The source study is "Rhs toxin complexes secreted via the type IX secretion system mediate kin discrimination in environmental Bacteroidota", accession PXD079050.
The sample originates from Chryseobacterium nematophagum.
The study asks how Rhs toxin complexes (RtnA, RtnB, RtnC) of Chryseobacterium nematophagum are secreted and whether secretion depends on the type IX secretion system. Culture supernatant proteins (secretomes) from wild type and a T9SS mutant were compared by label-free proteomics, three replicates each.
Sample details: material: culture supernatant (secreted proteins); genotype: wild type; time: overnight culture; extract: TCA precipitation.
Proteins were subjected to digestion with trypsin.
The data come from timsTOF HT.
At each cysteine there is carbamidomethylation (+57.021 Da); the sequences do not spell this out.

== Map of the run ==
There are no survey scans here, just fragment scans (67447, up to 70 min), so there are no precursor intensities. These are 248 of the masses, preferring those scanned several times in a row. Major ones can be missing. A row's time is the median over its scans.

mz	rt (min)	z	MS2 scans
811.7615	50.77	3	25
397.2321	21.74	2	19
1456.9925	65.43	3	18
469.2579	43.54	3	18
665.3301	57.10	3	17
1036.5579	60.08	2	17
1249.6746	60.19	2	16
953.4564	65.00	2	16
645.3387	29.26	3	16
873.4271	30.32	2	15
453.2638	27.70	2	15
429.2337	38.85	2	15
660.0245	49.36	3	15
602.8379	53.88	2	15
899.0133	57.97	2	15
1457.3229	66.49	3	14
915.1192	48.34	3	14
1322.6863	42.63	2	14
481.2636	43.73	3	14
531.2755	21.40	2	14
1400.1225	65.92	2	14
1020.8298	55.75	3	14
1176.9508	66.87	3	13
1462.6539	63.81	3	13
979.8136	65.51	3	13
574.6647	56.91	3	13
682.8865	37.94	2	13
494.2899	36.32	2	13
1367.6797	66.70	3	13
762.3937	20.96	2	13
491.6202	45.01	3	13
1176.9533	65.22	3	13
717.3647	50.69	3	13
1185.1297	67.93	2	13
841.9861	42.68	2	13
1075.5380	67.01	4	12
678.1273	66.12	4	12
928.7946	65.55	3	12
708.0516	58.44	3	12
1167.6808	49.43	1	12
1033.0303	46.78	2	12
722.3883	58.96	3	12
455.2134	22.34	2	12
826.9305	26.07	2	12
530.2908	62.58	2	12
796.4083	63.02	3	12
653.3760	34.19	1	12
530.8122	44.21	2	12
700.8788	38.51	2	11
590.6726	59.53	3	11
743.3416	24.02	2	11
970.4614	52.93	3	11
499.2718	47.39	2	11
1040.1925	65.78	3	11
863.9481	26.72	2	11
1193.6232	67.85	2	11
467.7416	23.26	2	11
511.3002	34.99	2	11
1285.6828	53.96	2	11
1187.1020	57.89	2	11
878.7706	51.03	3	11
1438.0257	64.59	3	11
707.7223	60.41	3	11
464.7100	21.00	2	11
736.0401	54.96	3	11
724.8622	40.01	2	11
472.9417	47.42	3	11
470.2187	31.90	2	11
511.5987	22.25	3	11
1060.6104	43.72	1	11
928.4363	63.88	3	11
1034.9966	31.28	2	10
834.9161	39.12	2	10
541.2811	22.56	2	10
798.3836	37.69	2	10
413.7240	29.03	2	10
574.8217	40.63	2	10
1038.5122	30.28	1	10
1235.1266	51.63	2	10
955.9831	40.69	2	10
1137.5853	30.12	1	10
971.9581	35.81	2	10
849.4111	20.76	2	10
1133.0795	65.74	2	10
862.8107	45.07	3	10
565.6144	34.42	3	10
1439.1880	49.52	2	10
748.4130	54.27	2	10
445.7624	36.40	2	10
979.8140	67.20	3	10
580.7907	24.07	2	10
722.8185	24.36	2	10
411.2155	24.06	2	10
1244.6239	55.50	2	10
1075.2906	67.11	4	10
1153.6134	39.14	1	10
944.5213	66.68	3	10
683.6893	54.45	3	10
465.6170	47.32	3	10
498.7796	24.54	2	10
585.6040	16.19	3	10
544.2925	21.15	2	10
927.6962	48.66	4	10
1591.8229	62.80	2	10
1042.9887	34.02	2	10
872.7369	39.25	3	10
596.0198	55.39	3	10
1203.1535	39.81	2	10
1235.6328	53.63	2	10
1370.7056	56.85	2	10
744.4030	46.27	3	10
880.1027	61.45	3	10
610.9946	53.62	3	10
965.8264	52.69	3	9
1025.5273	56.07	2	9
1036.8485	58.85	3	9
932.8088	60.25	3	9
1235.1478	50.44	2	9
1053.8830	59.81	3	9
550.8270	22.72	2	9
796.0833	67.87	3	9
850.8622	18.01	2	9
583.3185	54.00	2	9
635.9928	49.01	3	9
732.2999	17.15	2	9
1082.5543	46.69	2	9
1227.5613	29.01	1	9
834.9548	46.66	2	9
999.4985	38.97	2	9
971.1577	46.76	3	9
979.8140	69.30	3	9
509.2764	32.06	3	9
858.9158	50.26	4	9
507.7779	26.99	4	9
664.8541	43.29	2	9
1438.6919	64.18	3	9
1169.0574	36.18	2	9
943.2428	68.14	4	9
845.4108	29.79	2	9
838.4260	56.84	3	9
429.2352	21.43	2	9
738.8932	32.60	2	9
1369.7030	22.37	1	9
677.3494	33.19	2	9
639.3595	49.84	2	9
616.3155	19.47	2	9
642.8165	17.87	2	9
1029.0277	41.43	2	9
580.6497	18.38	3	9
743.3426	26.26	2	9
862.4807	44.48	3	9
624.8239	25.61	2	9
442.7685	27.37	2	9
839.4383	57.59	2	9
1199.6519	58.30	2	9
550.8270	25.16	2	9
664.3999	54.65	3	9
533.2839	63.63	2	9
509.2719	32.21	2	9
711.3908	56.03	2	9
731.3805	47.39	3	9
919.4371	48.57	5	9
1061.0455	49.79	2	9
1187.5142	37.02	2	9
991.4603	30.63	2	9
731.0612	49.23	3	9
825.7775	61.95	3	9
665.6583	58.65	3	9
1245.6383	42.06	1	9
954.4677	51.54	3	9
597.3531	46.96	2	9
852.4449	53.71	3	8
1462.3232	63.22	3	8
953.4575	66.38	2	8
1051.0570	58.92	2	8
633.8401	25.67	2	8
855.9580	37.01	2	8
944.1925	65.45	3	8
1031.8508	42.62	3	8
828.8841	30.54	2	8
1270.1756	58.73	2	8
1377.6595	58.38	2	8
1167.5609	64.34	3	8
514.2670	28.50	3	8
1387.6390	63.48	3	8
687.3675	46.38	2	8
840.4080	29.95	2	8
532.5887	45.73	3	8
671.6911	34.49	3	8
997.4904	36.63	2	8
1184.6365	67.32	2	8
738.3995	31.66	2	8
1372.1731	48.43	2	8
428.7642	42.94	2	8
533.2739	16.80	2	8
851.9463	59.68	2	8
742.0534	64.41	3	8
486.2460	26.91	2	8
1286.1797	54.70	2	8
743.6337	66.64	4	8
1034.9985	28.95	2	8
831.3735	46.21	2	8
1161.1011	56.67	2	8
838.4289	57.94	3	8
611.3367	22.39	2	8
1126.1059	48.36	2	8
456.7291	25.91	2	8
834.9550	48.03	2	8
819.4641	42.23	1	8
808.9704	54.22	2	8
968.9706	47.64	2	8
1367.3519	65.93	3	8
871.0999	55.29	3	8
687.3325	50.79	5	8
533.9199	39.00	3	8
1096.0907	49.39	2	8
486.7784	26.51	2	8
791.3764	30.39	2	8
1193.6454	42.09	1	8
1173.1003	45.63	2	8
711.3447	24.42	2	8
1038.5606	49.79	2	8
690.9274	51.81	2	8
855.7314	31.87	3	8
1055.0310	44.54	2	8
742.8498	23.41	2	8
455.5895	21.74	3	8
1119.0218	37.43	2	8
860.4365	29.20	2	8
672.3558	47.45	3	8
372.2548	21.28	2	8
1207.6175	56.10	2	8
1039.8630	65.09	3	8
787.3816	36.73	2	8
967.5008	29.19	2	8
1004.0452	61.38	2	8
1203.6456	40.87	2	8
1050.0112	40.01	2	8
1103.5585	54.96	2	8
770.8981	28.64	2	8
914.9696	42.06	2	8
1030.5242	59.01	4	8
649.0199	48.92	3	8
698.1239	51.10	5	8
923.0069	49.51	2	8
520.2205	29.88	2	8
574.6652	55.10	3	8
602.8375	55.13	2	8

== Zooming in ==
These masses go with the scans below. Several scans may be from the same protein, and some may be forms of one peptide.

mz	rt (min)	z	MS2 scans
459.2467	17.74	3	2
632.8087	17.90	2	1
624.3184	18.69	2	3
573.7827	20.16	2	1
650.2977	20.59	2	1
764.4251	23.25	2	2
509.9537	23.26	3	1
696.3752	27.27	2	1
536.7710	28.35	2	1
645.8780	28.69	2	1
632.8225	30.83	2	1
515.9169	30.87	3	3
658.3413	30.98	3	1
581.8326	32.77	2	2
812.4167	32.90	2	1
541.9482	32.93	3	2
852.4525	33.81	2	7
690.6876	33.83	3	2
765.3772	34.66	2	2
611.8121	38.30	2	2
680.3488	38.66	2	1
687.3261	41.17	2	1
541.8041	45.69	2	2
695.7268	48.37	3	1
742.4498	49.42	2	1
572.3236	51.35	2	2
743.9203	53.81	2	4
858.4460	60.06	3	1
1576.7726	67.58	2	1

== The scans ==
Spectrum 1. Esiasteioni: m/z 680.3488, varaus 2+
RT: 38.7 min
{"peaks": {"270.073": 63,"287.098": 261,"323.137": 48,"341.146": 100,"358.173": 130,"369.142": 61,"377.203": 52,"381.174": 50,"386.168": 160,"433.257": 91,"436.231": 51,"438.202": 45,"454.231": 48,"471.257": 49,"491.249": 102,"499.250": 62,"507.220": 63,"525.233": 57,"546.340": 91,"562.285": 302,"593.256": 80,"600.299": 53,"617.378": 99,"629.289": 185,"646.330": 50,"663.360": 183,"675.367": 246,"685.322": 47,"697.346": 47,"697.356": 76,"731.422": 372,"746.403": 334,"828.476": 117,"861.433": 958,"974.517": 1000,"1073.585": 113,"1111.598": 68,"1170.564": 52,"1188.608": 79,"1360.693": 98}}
Peak assignments: 270.073: b3-NH3, 287.098: b3, 358.173: a4, 369.142: b4-NH3, 377.203: y3, 386.168: b4, 471.257: a5, 491.249: y4, 499.250: b5, 562.285: y5, 675.367: y6, 685.322: b7, 746.403: y7, 861.433: y8, 974.517: y9, 1073.585: y10, 1188.608: y11
Proposed peptide: GNDVIDAIANTEK 0.99
Protein: peptidylprolyl isomerase (D1632_09790, A0A3M7LFE4)

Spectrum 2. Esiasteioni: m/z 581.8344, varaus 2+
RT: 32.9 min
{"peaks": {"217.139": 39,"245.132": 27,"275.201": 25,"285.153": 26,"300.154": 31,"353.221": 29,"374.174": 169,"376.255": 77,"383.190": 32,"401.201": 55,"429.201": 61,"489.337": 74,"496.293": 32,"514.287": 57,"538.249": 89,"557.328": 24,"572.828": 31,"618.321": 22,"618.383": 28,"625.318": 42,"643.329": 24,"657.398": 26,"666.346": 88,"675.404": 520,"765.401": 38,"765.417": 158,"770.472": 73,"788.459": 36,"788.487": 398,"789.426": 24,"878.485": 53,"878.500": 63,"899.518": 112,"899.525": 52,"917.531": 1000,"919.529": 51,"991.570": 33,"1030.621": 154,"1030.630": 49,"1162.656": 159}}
Peak assignments: 285.153: b3, 496.293: y8²⁺, 538.249: y4, 572.828: parent-H2O²⁺, 666.346: y5, 765.417: y6, 878.500: y7, 991.570: y8
Proposed peptide: GNLIVKFEDK 0.90
Protein: peptidylprolyl isomerase (D1632_09790, A0A3M7LFE4)

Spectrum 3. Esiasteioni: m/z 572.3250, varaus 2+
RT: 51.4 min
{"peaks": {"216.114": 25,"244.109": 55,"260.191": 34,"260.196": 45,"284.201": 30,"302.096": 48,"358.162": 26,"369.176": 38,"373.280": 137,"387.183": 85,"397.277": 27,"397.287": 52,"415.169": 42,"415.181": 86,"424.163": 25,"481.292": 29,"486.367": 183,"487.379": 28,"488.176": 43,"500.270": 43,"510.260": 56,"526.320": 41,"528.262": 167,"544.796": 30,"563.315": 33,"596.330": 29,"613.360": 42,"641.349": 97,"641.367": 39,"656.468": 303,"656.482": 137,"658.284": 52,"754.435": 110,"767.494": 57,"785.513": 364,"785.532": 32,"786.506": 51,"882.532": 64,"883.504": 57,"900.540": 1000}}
Peak assignments: 216.114: a2, 244.109: b2, 260.196: y2, 302.096: int(DEG), 373.280: y3, 397.277: int(GILL), 415.181: int(DEGI), 486.367: y4, 488.176: b4, 563.315: parent-H2O²⁺, 656.468: y6, 658.284: b6, 767.494: y7-H2O, 785.513: y7, 882.532: y8-H2O, 883.504: y8-NH3, 900.540: y8
Proposed peptide: GWDEGILLLK 0.99
Protein: peptidylprolyl isomerase (D1632_09790, A0A3M7LFE4)

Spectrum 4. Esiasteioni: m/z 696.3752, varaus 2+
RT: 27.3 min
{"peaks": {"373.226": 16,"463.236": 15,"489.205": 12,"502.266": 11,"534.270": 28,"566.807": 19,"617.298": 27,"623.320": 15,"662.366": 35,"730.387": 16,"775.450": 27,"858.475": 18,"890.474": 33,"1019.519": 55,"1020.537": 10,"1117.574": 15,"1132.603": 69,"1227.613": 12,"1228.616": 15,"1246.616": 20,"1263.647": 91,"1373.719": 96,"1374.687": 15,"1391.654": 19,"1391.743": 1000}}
Peak assignments: 373.226: b3, 463.236: y4, 489.205: int(MLED), 502.266: b4, 534.270: y5, 566.807: y10²⁺, 617.298: b5, 623.320: b11²⁺, 662.366: y6, 730.387: b6, 775.450: y7, 858.475: b7, 890.474: y8, 1019.519: y9, 1117.574: b10, 1132.603: y10, 1227.613: b11-H2O, 1228.616: b11-NH3, 1246.616: y11-NH3, 1263.647: y11, 1391.743: parent
Proposed peptide: KMLEDLKAGMQK 0.99
Protein: peptidylprolyl isomerase (D1632_09790, A0A3M7LFE4)

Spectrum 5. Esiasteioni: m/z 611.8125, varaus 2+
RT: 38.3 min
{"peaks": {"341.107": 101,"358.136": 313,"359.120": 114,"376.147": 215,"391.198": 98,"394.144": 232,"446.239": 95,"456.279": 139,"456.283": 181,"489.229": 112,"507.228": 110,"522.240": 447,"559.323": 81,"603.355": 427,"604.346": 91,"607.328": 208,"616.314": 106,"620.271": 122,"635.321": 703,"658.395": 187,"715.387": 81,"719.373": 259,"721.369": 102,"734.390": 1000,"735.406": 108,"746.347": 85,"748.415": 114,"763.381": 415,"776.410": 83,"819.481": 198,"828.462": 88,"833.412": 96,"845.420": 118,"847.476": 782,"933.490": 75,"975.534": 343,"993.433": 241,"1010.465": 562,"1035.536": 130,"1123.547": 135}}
Peak assignments: 358.136: y4-H2O, 359.120: y4-NH3, 376.147: y4, 391.198: int(KDF), 394.144: int(DFM), 456.283: b4, 489.229: y5, 507.228: int(DFMI), 522.240: int(KDFM), 603.355: b5, 620.271: y6, 734.390: b6, 819.481: a7, 847.476: b7, 975.534: b8, 993.433: y9-NH3, 1010.465: y9, 1123.547: y10
Proposed peptide: VIKDFMIQGGD 0.99
Protein: peptidylprolyl isomerase (D1632_09790, A0A3M7LFE4)

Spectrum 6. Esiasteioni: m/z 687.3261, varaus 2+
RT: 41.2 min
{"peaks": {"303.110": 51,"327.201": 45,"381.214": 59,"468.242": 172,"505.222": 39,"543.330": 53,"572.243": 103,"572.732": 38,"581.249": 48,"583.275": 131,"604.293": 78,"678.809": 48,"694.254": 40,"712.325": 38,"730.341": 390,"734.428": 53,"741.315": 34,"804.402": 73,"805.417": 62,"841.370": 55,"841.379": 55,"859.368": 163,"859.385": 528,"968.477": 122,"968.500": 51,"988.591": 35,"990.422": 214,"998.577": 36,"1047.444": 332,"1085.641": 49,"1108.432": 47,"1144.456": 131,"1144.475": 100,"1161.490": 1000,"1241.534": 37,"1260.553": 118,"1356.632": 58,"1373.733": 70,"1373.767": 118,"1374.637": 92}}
Peak assignments: 303.110: int(NGM), 327.201: b3, 381.214: y3, 468.242: y4, 572.243: y10-H2O²⁺, 572.732: y10-NH3²⁺, 581.249: y10²⁺, 583.275: y5, 678.809: parent-NH3²⁺, 712.325: y6-H2O, 730.341: y6, 841.370: y7-H2O, 859.385: y7, 990.422: y8, 1047.444: y9, 1144.456: y10-NH3, 1161.490: y10, 1260.553: y11
Proposed peptide: LVNGMEFDSSFK 0.99
Protein: peptidylprolyl isomerase (D1632_09790, A0A3M7LFE4)

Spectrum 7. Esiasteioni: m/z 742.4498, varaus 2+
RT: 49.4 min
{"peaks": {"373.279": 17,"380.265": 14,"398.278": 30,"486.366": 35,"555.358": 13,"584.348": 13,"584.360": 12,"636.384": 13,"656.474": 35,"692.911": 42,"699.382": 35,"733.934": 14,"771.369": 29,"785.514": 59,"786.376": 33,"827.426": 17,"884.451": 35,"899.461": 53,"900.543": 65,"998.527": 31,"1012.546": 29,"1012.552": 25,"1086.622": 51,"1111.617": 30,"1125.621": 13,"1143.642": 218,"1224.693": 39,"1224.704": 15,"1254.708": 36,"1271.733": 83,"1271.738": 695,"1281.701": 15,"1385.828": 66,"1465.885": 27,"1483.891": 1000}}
Compared with scan 3, the neutral mass is about 340.25 Da heavier. Recurring here: scan 3's y3, y4, y6, y7 and y8. Shifted by that mass: scan 3's b2 to 584.360 (b5 here), b6 to 998.527 (b9 here).
Peak assignments: 373.279: y3, 380.265: b4-H2O, 398.278: b4, 486.366: y4, 584.360: b5, 656.474: y6, 692.911: y12²⁺, 699.382: b6, 733.934: parent-NH3²⁺, 785.514: y7, 900.543: y8, 998.527: b9, 1086.622: y9, 1111.617: b10, 1125.621: y10-H2O, 1143.642: y10, 1224.693: b11, 1254.708: y11-NH3, 1271.738: y11, 1483.891: parent
Proposed peptide: VIKGWDEGILLLK 0.99
Protein: peptidylprolyl isomerase (D1632_09790, A0A3M7LFE4)

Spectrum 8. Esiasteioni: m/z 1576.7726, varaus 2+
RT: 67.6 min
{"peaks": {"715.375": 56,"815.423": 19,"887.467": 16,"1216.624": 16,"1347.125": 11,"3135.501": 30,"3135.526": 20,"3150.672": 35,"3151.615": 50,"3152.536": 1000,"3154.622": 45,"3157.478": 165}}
Peak assignments: 715.375: y6, 887.467: y8, 1216.624: y11, 3152.536: parent
Proposed peptide: GILSMANSGPNTNGSQFFITEVATPWLDGK 0.60; else something unlisted 0.40
Protein: peptidylprolyl isomerase (D1632_09790, A0A3M7LFE4), if the peptide is right

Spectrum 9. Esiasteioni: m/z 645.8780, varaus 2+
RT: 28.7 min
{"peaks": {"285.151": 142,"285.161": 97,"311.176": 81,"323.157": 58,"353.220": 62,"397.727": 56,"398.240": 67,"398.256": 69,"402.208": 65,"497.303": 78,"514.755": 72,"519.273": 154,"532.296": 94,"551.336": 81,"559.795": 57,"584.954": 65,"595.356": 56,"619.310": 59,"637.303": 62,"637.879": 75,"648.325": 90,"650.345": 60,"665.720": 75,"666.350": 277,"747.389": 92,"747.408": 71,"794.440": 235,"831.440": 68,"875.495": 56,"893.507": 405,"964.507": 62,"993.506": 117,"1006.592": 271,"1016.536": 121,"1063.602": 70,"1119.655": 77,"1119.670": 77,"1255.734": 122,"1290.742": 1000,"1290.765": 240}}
Relative to scan 2, this peptide measures about 128.09 Da heavier. The peaks in common include scan 2's b3. Moved by the same mass: scan 2's y4 to 666.350 (y5 here), y5 to 794.440 (y6 here), y6 to 893.507 (y7 here), y7 to 1006.592 (y8 here), y8 to 1119.670 (y9 here).
Peak assignments: 285.151: b3, 397.727: y6²⁺, 398.240: b4, 497.303: b5, 519.273: y4, 551.336: y9-H2O²⁺, 648.325: y5-H2O, 666.350: y5, 794.440: y6, 875.495: y7-H2O, 893.507: y7, 1006.592: y8, 1016.536: b9, 1119.670: y9, 1290.742: parent
Proposed peptide: GNLIVKFEDKK 0.99
Protein: peptidylprolyl isomerase (D1632_09790, A0A3M7LFE4)

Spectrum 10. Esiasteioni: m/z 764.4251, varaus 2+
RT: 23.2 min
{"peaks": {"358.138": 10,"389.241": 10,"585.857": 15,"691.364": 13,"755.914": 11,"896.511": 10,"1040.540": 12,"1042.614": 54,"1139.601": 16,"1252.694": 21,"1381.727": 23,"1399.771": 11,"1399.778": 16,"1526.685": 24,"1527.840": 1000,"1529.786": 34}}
Peak assignments: 358.138: b4, 389.241: y3, 585.857: y10²⁺, 691.364: b13²⁺, 755.914: parent-NH3²⁺, 1040.540: b10, 1042.614: y9, 1139.601: b11, 1252.694: b12, 1381.727: b13, 1399.778: y12, 1527.840: parent
Proposed peptide: GANDKPKTDIVLEK 0.99
Protein: peptidylprolyl isomerase (D1632_09790, A0A3M7LFE4)

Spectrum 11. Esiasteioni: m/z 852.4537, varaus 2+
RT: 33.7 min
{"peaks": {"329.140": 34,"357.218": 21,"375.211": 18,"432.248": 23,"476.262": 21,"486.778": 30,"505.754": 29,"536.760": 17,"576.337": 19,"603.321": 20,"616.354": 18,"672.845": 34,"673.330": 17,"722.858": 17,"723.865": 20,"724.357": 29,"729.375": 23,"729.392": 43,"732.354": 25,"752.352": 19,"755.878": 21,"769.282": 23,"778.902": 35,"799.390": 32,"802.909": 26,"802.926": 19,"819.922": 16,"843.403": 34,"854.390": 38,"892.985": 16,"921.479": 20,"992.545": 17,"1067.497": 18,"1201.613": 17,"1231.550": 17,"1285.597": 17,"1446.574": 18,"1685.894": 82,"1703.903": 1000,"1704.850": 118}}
Peak assignments: 357.218: y3-H2O, 432.248: y4, 486.778: y9²⁺, 603.321: b5, 672.845: y12²⁺, 722.858: b13²⁺, 729.375: y13²⁺, 732.354: b6, 802.926: y14²⁺, 1201.613: b10, 1703.903: parent
Proposed peptide: VFLNEEKNNLAGDIK 0.90
Protein: Immunity protein 51 (D1631_14970, A0A3M7L7Z2)

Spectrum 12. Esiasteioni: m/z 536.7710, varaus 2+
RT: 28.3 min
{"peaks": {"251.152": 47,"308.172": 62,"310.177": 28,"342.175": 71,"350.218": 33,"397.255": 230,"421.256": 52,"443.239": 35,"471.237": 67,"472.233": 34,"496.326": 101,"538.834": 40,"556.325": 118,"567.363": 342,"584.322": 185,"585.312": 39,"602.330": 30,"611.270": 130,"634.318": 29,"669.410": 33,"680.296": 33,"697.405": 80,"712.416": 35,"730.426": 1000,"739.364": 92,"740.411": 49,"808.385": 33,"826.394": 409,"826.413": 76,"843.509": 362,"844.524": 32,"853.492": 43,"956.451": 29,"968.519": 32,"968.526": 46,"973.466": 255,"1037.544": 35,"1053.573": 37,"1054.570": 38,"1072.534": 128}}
Peak assignments: 310.177: y2, 611.270: y5, 634.318: b6, 739.364: y6, 808.385: y7-H2O, 826.394: y7, 973.466: y8, 1072.534: parent
Proposed peptide: VFSKGDEYK 0.99
Protein: peptidylprolyl isomerase (D1632_09790, A0A3M7LFE4)

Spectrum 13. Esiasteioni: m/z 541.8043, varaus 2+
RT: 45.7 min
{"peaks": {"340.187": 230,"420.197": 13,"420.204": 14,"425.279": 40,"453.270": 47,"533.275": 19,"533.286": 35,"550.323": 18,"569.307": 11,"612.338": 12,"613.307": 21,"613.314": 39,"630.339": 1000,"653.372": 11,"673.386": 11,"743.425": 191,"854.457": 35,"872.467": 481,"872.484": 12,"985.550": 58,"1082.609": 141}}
Peak assignments: 340.187: b3, 420.204: y4, 425.279: a4, 453.270: b4, 533.286: y5, 550.323: b5, 613.314: y6-NH3, 630.339: y6, 743.425: y7, 854.457: y8-H2O, 872.467: y8, 985.550: y9, 1082.609: parent
Proposed peptide: PIEIPIGMGR 0.99
Protein: peptidylprolyl isomerase (D1632_09790, A0A3M7LFE4)

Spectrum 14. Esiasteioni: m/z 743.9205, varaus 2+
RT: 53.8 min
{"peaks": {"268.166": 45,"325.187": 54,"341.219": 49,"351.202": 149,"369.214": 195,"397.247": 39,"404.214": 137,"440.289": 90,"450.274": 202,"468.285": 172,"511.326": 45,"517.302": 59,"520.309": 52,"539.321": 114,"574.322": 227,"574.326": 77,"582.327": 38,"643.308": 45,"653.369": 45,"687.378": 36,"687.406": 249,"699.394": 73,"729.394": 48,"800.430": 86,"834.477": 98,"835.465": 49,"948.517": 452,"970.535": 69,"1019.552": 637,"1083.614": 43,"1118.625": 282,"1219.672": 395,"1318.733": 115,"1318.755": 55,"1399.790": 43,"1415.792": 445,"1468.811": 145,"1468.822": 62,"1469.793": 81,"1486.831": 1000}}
Peak assignments: 268.166: b3, 341.219: a4, 351.202: b4-H2O, 369.214: b4, 397.247: int(PVTV), 404.214: y4, 440.289: a5, 450.274: b5-H2O, 468.285: b5, 511.326: a6, 517.302: y5, 539.321: b6, 574.322: y6, 582.327: int(PVTVAN), 653.369: b7, 687.406: y7, 699.394: y14-H2O²⁺, 800.430: b8, 834.477: y8, 948.517: y9, 970.535: b10, 1019.552: y10, 1083.614: b11, 1118.625: y11, 1219.672: y12, 1318.733: y13, 1415.792: y14, 1486.831: parent
Proposed peptide: APVTVANFIGLAEGK 0.99
Protein: peptidylprolyl isomerase (D1632_09790, A0A3M7LFE4)

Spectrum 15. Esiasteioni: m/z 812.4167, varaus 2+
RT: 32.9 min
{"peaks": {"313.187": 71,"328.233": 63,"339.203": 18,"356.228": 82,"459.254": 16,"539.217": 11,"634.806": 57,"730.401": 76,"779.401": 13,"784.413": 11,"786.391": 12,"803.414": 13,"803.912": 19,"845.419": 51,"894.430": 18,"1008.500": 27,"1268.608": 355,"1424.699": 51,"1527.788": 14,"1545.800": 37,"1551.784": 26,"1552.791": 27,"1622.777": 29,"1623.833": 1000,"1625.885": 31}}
Peak assignments: 328.233: a4, 339.203: b4-NH3, 356.228: b4, 459.254: y3, 539.217: int(PYYD), 634.806: y10²⁺, 730.401: y6, 779.401: b7, 803.414: parent-H2O²⁺, 803.912: parent-NH3²⁺, 845.419: y7, 894.430: b8, 1008.500: y8, 1268.608: y10, 1424.699: y12, 1552.791: y13, 1623.833: parent
Proposed peptide: AKGVPYYDGTIFHR 0.99
Protein: peptidylprolyl isomerase (D1632_09790, A0A3M7LFE4)

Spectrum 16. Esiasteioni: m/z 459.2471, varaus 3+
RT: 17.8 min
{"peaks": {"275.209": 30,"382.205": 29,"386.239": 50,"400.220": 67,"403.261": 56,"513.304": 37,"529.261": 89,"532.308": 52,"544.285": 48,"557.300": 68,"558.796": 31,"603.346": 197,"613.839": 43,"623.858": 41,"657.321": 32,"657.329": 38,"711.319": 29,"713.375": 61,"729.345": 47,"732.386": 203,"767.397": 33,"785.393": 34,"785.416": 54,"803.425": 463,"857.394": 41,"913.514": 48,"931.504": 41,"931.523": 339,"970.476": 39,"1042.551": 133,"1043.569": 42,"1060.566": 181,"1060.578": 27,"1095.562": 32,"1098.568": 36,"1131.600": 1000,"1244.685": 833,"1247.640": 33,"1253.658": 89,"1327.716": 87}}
Peak assignments: 275.209: y2, 386.239: y3-NH3, 400.220: int(AEKA), 403.261: y3, 532.308: y4, 557.300: y10-H2O²⁺, 603.346: y5, 613.839: y11-H2O²⁺, 732.386: y6, 785.416: y7-H2O, 803.425: y7, 913.514: y8-H2O, 931.523: y8, 1042.551: y9-H2O, 1060.566: y9, 1131.600: y10, 1244.685: y11
Proposed peptide: MLAEKAEAEQKK 0.99
Protein: peptidylprolyl isomerase (D1632_09790, A0A3M7LFE4)

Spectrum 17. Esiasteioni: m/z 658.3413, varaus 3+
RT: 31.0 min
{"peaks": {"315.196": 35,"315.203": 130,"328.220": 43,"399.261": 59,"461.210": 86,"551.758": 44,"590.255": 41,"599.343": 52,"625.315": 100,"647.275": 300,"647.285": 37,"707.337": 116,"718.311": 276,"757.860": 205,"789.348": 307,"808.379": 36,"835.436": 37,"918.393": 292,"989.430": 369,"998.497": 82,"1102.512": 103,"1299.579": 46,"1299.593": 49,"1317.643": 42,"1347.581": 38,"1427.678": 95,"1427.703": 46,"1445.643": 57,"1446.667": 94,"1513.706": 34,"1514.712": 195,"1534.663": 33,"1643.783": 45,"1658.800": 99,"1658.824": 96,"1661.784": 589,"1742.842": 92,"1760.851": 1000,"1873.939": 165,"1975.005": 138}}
Peak assignments: 315.203: y3, 625.315: y16³⁺, 707.337: y6, 757.860: y13²⁺, 835.436: y7, 998.497: y8, 1299.579: y11, 1427.678: y12, 1514.712: y13, 1643.783: y14-H2O, 1658.800: b14, 1661.784: y14, 1742.842: y15-H2O, 1760.851: y15, 1873.939: y16
Proposed peptide: VIVFSKGDEYKNYDPAK 0.99
Protein: peptidylprolyl isomerase (D1632_09790, A0A3M7LFE4)
Probably mixed in: TLLAEAAGEGGDGR, 2+, precursor 658.83. Ions: 399.261: b4, 461.210: y5, 590.255: y6, 599.343: b6, 647.275: y7, 718.311: y8, 789.348: y9, 918.393: y10, 989.430: y11, 1102.512: y12

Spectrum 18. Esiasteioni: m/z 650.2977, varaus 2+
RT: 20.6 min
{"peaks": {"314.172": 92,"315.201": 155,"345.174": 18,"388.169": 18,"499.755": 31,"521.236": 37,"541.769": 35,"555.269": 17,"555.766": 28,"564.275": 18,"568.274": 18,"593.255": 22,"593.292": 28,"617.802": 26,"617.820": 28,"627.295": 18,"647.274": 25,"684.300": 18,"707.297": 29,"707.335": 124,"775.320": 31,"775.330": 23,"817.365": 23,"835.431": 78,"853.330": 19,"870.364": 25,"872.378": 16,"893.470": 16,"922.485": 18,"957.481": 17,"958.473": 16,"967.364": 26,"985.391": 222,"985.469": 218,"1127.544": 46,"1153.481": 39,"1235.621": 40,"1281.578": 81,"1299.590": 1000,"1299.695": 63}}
Relative to scan 17, this peptide measures about 673.42 Da lighter. Recurring here: scan 17's y3, y6 and y7. Moved by the same mass: scan 17's b14 to 985.391 (b8 here).
Peak assignments: 315.201: y3, 499.755: y8²⁺, 521.236: int(KNYD), 555.269: y9-H2O²⁺, 555.766: y9-NH3²⁺, 564.275: y9²⁺, 593.255: b5, 593.292: y5, 707.297: b6, 707.335: y6, 835.431: y7, 853.330: b7-NH3, 870.364: b7, 985.391: b8, 1127.544: y9, 1153.481: b10, 1299.590: parent
Proposed peptide: GDEYKNYDPAK 0.99
Protein: peptidylprolyl isomerase (D1632_09790, A0A3M7LFE4)

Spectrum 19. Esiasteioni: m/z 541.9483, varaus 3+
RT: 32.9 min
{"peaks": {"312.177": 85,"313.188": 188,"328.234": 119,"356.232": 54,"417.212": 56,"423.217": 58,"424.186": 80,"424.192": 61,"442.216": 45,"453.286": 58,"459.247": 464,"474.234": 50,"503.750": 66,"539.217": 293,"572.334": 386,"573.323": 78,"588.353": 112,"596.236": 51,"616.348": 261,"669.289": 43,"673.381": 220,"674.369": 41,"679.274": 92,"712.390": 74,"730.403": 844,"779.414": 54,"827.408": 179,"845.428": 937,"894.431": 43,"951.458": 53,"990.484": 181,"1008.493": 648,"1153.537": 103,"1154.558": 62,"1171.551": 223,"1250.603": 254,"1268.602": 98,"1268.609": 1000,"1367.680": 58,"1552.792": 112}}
Same neutral mass as scan 15, in a different charge state and at about the same time. Recurring here: scan 15's b7, b8, y3, y6, y7, y8, y10 and y13.
Peak assignments: 312.177: y2, 328.234: a4, 356.232: b4, 417.212: int(GVPY), 423.217: y7²⁺, 424.186: int(PYY), 442.216: y3-NH3, 453.286: b5, 459.247: y3, 539.217: int(PYYD), 572.334: y4, 588.353: a6, 596.236: int(PYYDG), 616.348: b6, 673.381: y5, 712.390: y6-H2O, 730.403: y6, 779.414: b7, 827.408: y7-H2O, 845.428: y7, 894.431: b8, 951.458: b9, 990.484: y8-H2O, 1008.493: y8, 1153.537: y9-H2O, 1171.551: y9, 1250.603: y10-H2O, 1268.609: y10, 1367.680: y11, 1552.792: y13
Proposed peptide: AKGVPYYDGTIFHR 0.99
Protein: peptidylprolyl isomerase (D1632_09790, A0A3M7LFE4)

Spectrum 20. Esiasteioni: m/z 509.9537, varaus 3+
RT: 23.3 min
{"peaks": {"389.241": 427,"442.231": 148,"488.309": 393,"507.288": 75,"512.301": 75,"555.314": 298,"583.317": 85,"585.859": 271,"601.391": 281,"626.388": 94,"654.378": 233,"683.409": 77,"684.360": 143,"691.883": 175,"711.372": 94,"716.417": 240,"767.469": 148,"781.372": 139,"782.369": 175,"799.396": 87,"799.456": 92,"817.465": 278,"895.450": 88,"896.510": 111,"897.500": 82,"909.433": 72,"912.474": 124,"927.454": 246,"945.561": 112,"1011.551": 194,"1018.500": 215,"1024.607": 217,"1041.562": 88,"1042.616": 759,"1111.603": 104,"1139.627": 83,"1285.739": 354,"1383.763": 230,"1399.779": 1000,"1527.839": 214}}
The same neutral mass as scan 10, at another charge and at about the same time. Recurring here: that scan's y3, y9, y10²⁺ and y12.
Peak assignments: 389.241: y3, 442.231: int(PKTD), 488.309: y4, 555.314: int(PKTDI), 585.859: y10²⁺, 601.391: y5, 691.883: y12-NH3²⁺, 711.372: b7, 716.417: y6, 799.456: y7-H2O, 817.465: y7, 927.454: b9, 945.561: y8, 1024.607: y9-H2O, 1042.616: y9, 1285.739: y11, 1399.779: y12, 1527.839: parent
Proposed peptide: GANDKPKTDIVLEK 0.99
Protein: peptidylprolyl isomerase (D1632_09790, A0A3M7LFE4)

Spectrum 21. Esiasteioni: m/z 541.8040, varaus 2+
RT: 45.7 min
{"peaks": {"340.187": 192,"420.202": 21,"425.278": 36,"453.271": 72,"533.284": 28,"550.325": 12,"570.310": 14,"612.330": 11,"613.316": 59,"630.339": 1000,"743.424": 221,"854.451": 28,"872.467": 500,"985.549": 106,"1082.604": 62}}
The same precursor as scan 13 and at about the same time. The peaks in common include that scan's b4, b5, y4, y5, y6, y7, y8 and y9.
Peak assignments: 340.187: b3, 420.202: y4, 425.278: a4, 453.271: b4, 533.284: y5, 550.325: b5, 613.316: y6-NH3, 630.339: y6, 743.424: y7, 854.451: y8-H2O, 872.467: y8, 985.549: y9, 1082.604: parent
Proposed peptide: PIEIPIGMGR 0.99
Protein: peptidylprolyl isomerase (D1632_09790, A0A3M7LFE4)

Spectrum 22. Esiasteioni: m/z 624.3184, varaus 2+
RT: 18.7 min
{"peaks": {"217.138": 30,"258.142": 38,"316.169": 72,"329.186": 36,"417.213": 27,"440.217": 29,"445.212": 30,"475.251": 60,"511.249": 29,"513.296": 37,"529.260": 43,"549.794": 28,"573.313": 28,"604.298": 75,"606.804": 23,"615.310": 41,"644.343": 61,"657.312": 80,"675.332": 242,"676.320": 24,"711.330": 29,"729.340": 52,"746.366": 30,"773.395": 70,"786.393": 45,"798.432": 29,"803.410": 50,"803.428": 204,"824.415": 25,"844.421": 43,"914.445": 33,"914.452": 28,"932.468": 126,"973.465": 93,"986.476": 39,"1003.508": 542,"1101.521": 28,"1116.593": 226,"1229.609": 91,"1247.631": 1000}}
Against scan 16, this peptide measures about 128.10 Da lighter. Moved by the same mass: scan 16's y5 to 475.251 (y4 here), y6 to 604.298 (y5 here), y7 to 675.332 (y6 here), y8 to 803.428 (y7 here), y9 to 932.468 (y8 here).
Peak assignments: 217.138: a2, 258.142: y2-NH3, 316.169: b3, 445.212: b4, 475.251: y4, 549.794: y10-H2O²⁺, 573.313: b5, 604.298: y5, 615.310: parent-H2O²⁺, 644.343: b6, 657.312: y6-H2O, 675.332: y6, 773.395: b7, 786.393: y7-NH3, 803.428: y7, 844.421: b8, 914.452: y8-H2O, 932.468: y8, 973.465: b9, 986.476: y9-NH3, 1003.508: y9, 1101.521: b10, 1116.593: y10, 1247.631: parent
Proposed peptide: MLAEKAEAEQK 0.99
Protein: peptidylprolyl isomerase (D1632_09790, A0A3M7LFE4)

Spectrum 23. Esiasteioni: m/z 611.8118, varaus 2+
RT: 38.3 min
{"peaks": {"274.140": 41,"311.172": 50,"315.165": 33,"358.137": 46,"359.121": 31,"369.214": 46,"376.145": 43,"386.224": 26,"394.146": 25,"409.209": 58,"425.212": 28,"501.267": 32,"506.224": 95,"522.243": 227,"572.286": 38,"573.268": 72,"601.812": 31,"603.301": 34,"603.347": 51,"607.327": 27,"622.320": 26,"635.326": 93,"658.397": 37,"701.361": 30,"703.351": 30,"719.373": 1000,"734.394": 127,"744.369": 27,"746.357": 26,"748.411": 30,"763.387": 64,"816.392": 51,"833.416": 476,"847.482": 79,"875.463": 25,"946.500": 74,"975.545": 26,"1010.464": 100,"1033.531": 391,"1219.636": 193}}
The same precursor as scan 5 and at about the same time. Shared peaks include that scan's b5, b6, b7, b8, y4 and y9.
Peak assignments: 358.137: y4-H2O, 359.121: y4-NH3, 376.145: y4, 603.301: parent-NH3²⁺, 603.347: b5, 734.394: b6, 847.482: b7, 975.545: b8, 1010.464: y9
Proposed peptide: VIKDFMIQGGD 0.90
Protein: peptidylprolyl isomerase (D1632_09790, A0A3M7LFE4)

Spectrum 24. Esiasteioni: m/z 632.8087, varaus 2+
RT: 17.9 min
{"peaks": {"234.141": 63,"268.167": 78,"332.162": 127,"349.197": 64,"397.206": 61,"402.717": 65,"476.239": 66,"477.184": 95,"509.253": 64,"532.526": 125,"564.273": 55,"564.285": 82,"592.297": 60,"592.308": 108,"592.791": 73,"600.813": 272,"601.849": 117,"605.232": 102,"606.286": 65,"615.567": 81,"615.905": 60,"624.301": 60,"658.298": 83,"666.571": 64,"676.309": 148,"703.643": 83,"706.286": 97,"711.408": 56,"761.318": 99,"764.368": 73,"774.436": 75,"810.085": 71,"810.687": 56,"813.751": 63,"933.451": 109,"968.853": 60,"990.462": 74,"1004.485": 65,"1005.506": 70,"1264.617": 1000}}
Peak assignments: 268.167: b3-CH4SO, 332.162: b3, 397.206: b4-CH4SO, 402.717: y7²⁺, 476.239: y4, 624.301: parent-NH3²⁺, 658.298: y6-H2O, 676.309: y6, 933.451: y8, 1004.485: y9
Proposed peptide: M[Oxidation]LAEKAEAEQ[Deamidated]K 0.95
Protein: peptidylprolyl isomerase (D1632_09790, A0A3M7LFE4)

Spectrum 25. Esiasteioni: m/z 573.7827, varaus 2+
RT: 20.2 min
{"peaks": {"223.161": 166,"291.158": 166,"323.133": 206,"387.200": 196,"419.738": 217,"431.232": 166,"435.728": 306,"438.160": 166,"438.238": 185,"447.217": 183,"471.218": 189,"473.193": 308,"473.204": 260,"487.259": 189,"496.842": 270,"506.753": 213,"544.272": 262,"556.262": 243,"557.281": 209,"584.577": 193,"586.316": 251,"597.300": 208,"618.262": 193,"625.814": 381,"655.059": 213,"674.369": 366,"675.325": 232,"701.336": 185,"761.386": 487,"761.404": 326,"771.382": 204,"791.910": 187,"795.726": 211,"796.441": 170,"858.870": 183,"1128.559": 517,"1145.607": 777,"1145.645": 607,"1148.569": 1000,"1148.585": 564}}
Peak assignments: 438.238: y4, 473.204: b5, 674.369: y6, 761.386: y7
Proposed peptide: GDNVSVHYAGK 0.45; else something unlisted 0.55
Protein: peptidylprolyl isomerase (D1632_09790, A0A3M7LFE4), if the peptide is right

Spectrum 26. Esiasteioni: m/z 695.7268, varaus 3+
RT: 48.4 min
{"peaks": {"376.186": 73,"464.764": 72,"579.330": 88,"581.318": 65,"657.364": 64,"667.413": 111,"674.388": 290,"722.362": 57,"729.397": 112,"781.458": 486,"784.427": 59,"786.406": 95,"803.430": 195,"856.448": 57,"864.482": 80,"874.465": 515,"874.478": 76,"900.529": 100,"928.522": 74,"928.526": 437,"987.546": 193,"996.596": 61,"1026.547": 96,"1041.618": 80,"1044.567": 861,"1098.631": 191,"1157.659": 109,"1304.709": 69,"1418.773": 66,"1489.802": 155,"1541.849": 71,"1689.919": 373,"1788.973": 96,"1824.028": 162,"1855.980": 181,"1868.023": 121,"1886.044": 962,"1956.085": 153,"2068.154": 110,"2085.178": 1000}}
Peak assignments: 376.186: y3, 464.764: b9²⁺, 579.330: y11²⁺, 657.364: y6-NH3, 667.413: b7, 674.388: y6, 781.458: b8, 786.406: y7-NH3, 803.430: y7, 856.448: y8-H2O, 874.465: y8, 900.529: a9, 928.526: b9, 987.546: y9, 1026.547: y10-H2O, 1041.618: b10, 1044.567: y10, 1098.631: b11, 1157.659: y11, 1304.709: y12, 1418.773: y13, 1489.802: y14, 1689.919: y16, 1788.973: y17, 1868.023: y18-H2O, 1886.044: y18, 2085.178: parent
Proposed peptide: KAPVTVANFIGLAEGKIDNK 0.99
Protein: peptidylprolyl isomerase (D1632_09790, A0A3M7LFE4)

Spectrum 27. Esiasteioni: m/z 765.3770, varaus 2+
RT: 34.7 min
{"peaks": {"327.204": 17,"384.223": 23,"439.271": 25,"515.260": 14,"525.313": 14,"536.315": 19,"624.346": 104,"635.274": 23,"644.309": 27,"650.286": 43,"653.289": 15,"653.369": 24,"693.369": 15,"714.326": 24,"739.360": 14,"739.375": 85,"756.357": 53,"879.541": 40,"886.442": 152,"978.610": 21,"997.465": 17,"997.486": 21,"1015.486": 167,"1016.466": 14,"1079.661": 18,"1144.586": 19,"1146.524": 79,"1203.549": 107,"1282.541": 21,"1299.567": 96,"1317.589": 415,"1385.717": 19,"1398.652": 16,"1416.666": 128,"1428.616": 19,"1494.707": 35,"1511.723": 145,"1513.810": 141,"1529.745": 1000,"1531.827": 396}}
Against scan 6, the neutral mass is about 156.10 Da heavier. Shared peaks include scan 6's b3. Moved by the same mass: scan 6's y4 to 624.346 (y5 here), y5 to 739.375 (y6 here), y6 to 886.442 (y7 here), y7 to 1015.486 (y8 here), y8 to 1146.524 (y9 here).
Peak assignments: 327.204: b3, 384.223: b4, 515.260: b5, 624.346: y5, 644.309: b6, 739.375: y6, 886.442: y7, 997.465: y8-H2O, 1015.486: y8, 1146.524: y9, 1203.549: y10, 1299.567: y11-H2O, 1317.589: y11, 1398.652: y12-H2O, 1416.666: y12, 1529.745: parent
Proposed peptide: LVNGMEFDSSFKR 0.99
Protein: peptidylprolyl isomerase (D1632_09790, A0A3M7LFE4)

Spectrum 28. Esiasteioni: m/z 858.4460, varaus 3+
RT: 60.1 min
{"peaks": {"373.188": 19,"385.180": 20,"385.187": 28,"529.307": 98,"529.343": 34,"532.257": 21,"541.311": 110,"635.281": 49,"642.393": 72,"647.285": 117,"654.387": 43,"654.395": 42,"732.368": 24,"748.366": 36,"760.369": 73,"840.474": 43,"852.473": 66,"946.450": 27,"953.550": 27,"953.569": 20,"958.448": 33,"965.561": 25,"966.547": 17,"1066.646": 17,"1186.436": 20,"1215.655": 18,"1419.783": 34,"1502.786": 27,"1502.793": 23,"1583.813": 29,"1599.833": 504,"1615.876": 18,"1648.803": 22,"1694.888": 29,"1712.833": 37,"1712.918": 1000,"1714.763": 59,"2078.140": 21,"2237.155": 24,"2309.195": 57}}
Peak assignments: 1419.783: y12, 2078.140: y18, 2309.195: y20
Proposed peptide: YTACNINAFVLDADQVINIYKK 0.60; else something unlisted 0.40
Protein: DUF493 domain-containing protein (D1631_12670, A0A3M7THG5), if the peptide is right

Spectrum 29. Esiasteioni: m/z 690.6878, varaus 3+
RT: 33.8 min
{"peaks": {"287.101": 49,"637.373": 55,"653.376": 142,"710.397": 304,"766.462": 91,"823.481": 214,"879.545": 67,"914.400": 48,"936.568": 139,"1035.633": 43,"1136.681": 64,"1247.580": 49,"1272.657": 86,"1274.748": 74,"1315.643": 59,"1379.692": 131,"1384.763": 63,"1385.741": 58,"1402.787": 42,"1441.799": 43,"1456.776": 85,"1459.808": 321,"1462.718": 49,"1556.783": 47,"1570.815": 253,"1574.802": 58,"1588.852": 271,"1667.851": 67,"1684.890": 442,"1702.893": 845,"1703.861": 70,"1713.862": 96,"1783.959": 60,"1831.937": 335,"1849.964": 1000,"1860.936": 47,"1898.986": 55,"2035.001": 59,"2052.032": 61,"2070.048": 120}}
Compared with scan 1, this peptide measures about 710.36 Da heavier. Recurring here: that scan's b3. Moved by the same mass: scan 1's y5 to 1272.657 (y12 here), y6 to 1385.741 (y13 here), y7 to 1456.776 (y14 here), y9 to 1684.890 (y16 here), y10 to 1783.959 (y17 here).
Peak assignments: 287.101: b3, 1272.657: y12, 1385.741: y13, 1456.776: y14, 1667.851: y16-NH3, 1684.890: y16, 1783.959: y17, 1898.986: y18, 2070.048: parent
Proposed peptide: GNDVIDAIANTEKGANDKPK 0.90
Protein: peptidylprolyl isomerase (D1632_09790, A0A3M7LFE4)

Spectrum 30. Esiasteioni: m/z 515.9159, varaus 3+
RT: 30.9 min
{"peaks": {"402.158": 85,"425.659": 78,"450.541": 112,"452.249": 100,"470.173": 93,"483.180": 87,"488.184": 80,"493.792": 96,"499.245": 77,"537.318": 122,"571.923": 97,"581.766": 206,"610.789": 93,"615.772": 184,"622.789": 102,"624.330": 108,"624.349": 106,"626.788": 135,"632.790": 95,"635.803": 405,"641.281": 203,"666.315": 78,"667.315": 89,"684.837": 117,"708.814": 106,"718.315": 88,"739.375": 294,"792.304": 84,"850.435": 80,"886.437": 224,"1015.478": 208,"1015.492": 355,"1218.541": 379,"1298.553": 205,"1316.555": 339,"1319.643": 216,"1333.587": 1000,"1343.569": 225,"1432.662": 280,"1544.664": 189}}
Compared with scan 27, the neutral mass is about 15.99 Da heavier. Recurring here: scan 27's y5, y6, y7 and y8. Moved by the same mass: scan 27's y11 to 1333.587, y12 to 1432.662.
Peak assignments: 499.245: y8-H2O²⁺, 537.318: y4, 581.766: y9²⁺, 624.349: y5, 739.375: y6, 886.437: y7, 1015.478: y8, 1316.555: y11-NH3, 1333.587: y11, 1432.662: y12
Proposed peptide: LVNGM[Oxidation]EFDSSFKR 0.99
Protein: peptidylprolyl isomerase (D1632_09790, A0A3M7LFE4)

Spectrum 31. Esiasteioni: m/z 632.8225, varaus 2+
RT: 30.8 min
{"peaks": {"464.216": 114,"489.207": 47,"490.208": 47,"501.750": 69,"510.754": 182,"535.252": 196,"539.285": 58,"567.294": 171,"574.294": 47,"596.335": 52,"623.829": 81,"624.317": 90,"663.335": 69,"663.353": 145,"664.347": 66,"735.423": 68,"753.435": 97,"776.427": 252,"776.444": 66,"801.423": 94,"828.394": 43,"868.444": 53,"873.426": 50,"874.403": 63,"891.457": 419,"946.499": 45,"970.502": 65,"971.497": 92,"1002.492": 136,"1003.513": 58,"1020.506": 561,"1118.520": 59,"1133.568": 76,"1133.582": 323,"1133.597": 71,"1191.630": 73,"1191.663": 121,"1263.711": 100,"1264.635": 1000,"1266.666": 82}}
Peak assignments: 464.216: y4, 489.207: b4, 501.750: y9-H2O²⁺, 510.754: y9²⁺, 535.252: y5, 567.294: y10²⁺, 663.353: y6, 776.427: y7, 801.423: b7, 891.457: y8, 1002.492: y9-H2O, 1020.506: y9, 1118.520: b10, 1133.582: y10
Proposed peptide: MLEDLKAGMQ[Deamidated]K 0.95
Protein: peptidylprolyl isomerase (D1632_09790, A0A3M7LFE4)

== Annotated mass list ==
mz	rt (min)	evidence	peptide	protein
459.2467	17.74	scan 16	MLAEKAEAEQKK	peptidylprolyl isomerase (A0A3M7LFE4)
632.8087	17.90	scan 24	M[Oxidation]LAEKAEAEQ[Deamidated]K	peptidylprolyl isomerase (A0A3M7LFE4)
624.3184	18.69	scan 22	MLAEKAEAEQK	peptidylprolyl isomerase (A0A3M7LFE4)
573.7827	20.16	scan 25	GDNVSVHYAGK (only a guess)	peptidylprolyl isomerase (A0A3M7LFE4), if the peptide is right
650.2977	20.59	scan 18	GDEYKNYDPAK	peptidylprolyl isomerase (A0A3M7LFE4)
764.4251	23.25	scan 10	GANDKPKTDIVLEK	peptidylprolyl isomerase (A0A3M7LFE4)
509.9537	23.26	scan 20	GANDKPKTDIVLEK	peptidylprolyl isomerase (A0A3M7LFE4)
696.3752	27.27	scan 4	KMLEDLKAGMQK	peptidylprolyl isomerase (A0A3M7LFE4)
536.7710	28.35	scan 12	VFSKGDEYK	peptidylprolyl isomerase (A0A3M7LFE4)
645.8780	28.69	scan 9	GNLIVKFEDKK	peptidylprolyl isomerase (A0A3M7LFE4)
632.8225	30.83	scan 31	MLEDLKAGMQ[Deamidated]K	peptidylprolyl isomerase (A0A3M7LFE4)
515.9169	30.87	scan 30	LVNGM[Oxidation]EFDSSFKR	peptidylprolyl isomerase (A0A3M7LFE4)
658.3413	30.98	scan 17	VIVFSKGDEYKNYDPAK	peptidylprolyl isomerase (A0A3M7LFE4)
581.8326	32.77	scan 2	GNLIVKFEDK	peptidylprolyl isomerase (A0A3M7LFE4)
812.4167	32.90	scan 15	AKGVPYYDGTIFHR	peptidylprolyl isomerase (A0A3M7LFE4)
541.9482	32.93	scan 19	AKGVPYYDGTIFHR	peptidylprolyl isomerase (A0A3M7LFE4)
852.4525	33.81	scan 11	VFLNEEKNNLAGDIK	Immunity protein 51 (A0A3M7L7Z2)
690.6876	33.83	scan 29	GNDVIDAIANTEKGANDKPK	peptidylprolyl isomerase (A0A3M7LFE4)
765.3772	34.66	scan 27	LVNGMEFDSSFKR	peptidylprolyl isomerase (A0A3M7LFE4)
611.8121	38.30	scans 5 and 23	VIKDFMIQGGD	peptidylprolyl isomerase (A0A3M7LFE4)
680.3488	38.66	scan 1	GNDVIDAIANTEK	peptidylprolyl isomerase (A0A3M7LFE4)
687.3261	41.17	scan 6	LVNGMEFDSSFK	peptidylprolyl isomerase (A0A3M7LFE4)
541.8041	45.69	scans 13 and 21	PIEIPIGMGR	peptidylprolyl isomerase (A0A3M7LFE4)
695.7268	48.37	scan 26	KAPVTVANFIGLAEGKIDNK	peptidylprolyl isomerase (A0A3M7LFE4)
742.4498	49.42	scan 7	VIKGWDEGILLLK	peptidylprolyl isomerase (A0A3M7LFE4)
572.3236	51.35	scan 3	GWDEGILLLK	peptidylprolyl isomerase (A0A3M7LFE4)
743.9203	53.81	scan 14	APVTVANFIGLAEGK	peptidylprolyl isomerase (A0A3M7LFE4)
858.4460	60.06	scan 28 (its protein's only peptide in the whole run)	YTACNINAFVLDADQVINIYKK (uncertain)	DUF493 domain-containing protein (A0A3M7THG5), if the peptide is right (rests on one peptide)
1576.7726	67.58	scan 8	GILSMANSGPNTNGSQFFITEVATPWLDGK (uncertain)	peptidylprolyl isomerase (A0A3M7LFE4), if the peptide is right

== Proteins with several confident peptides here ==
- Scans 1, 2, 3, 4, 5, 6, 7, 9, 10, 12, 13, 14, 15, 16, 17, 18, 19, 20, 21, 22, 23, 24, 26, 27, 29, 30 and 31: 21 peptides of peptidylprolyl isomerase (D1632_09790, A0A3M7LFE4). These scans cover residues 33-62, 65-89, 154-197, 212-234, 266-278 and 281-303 of its 343 residues. Scans 8 and 25 may belong here too.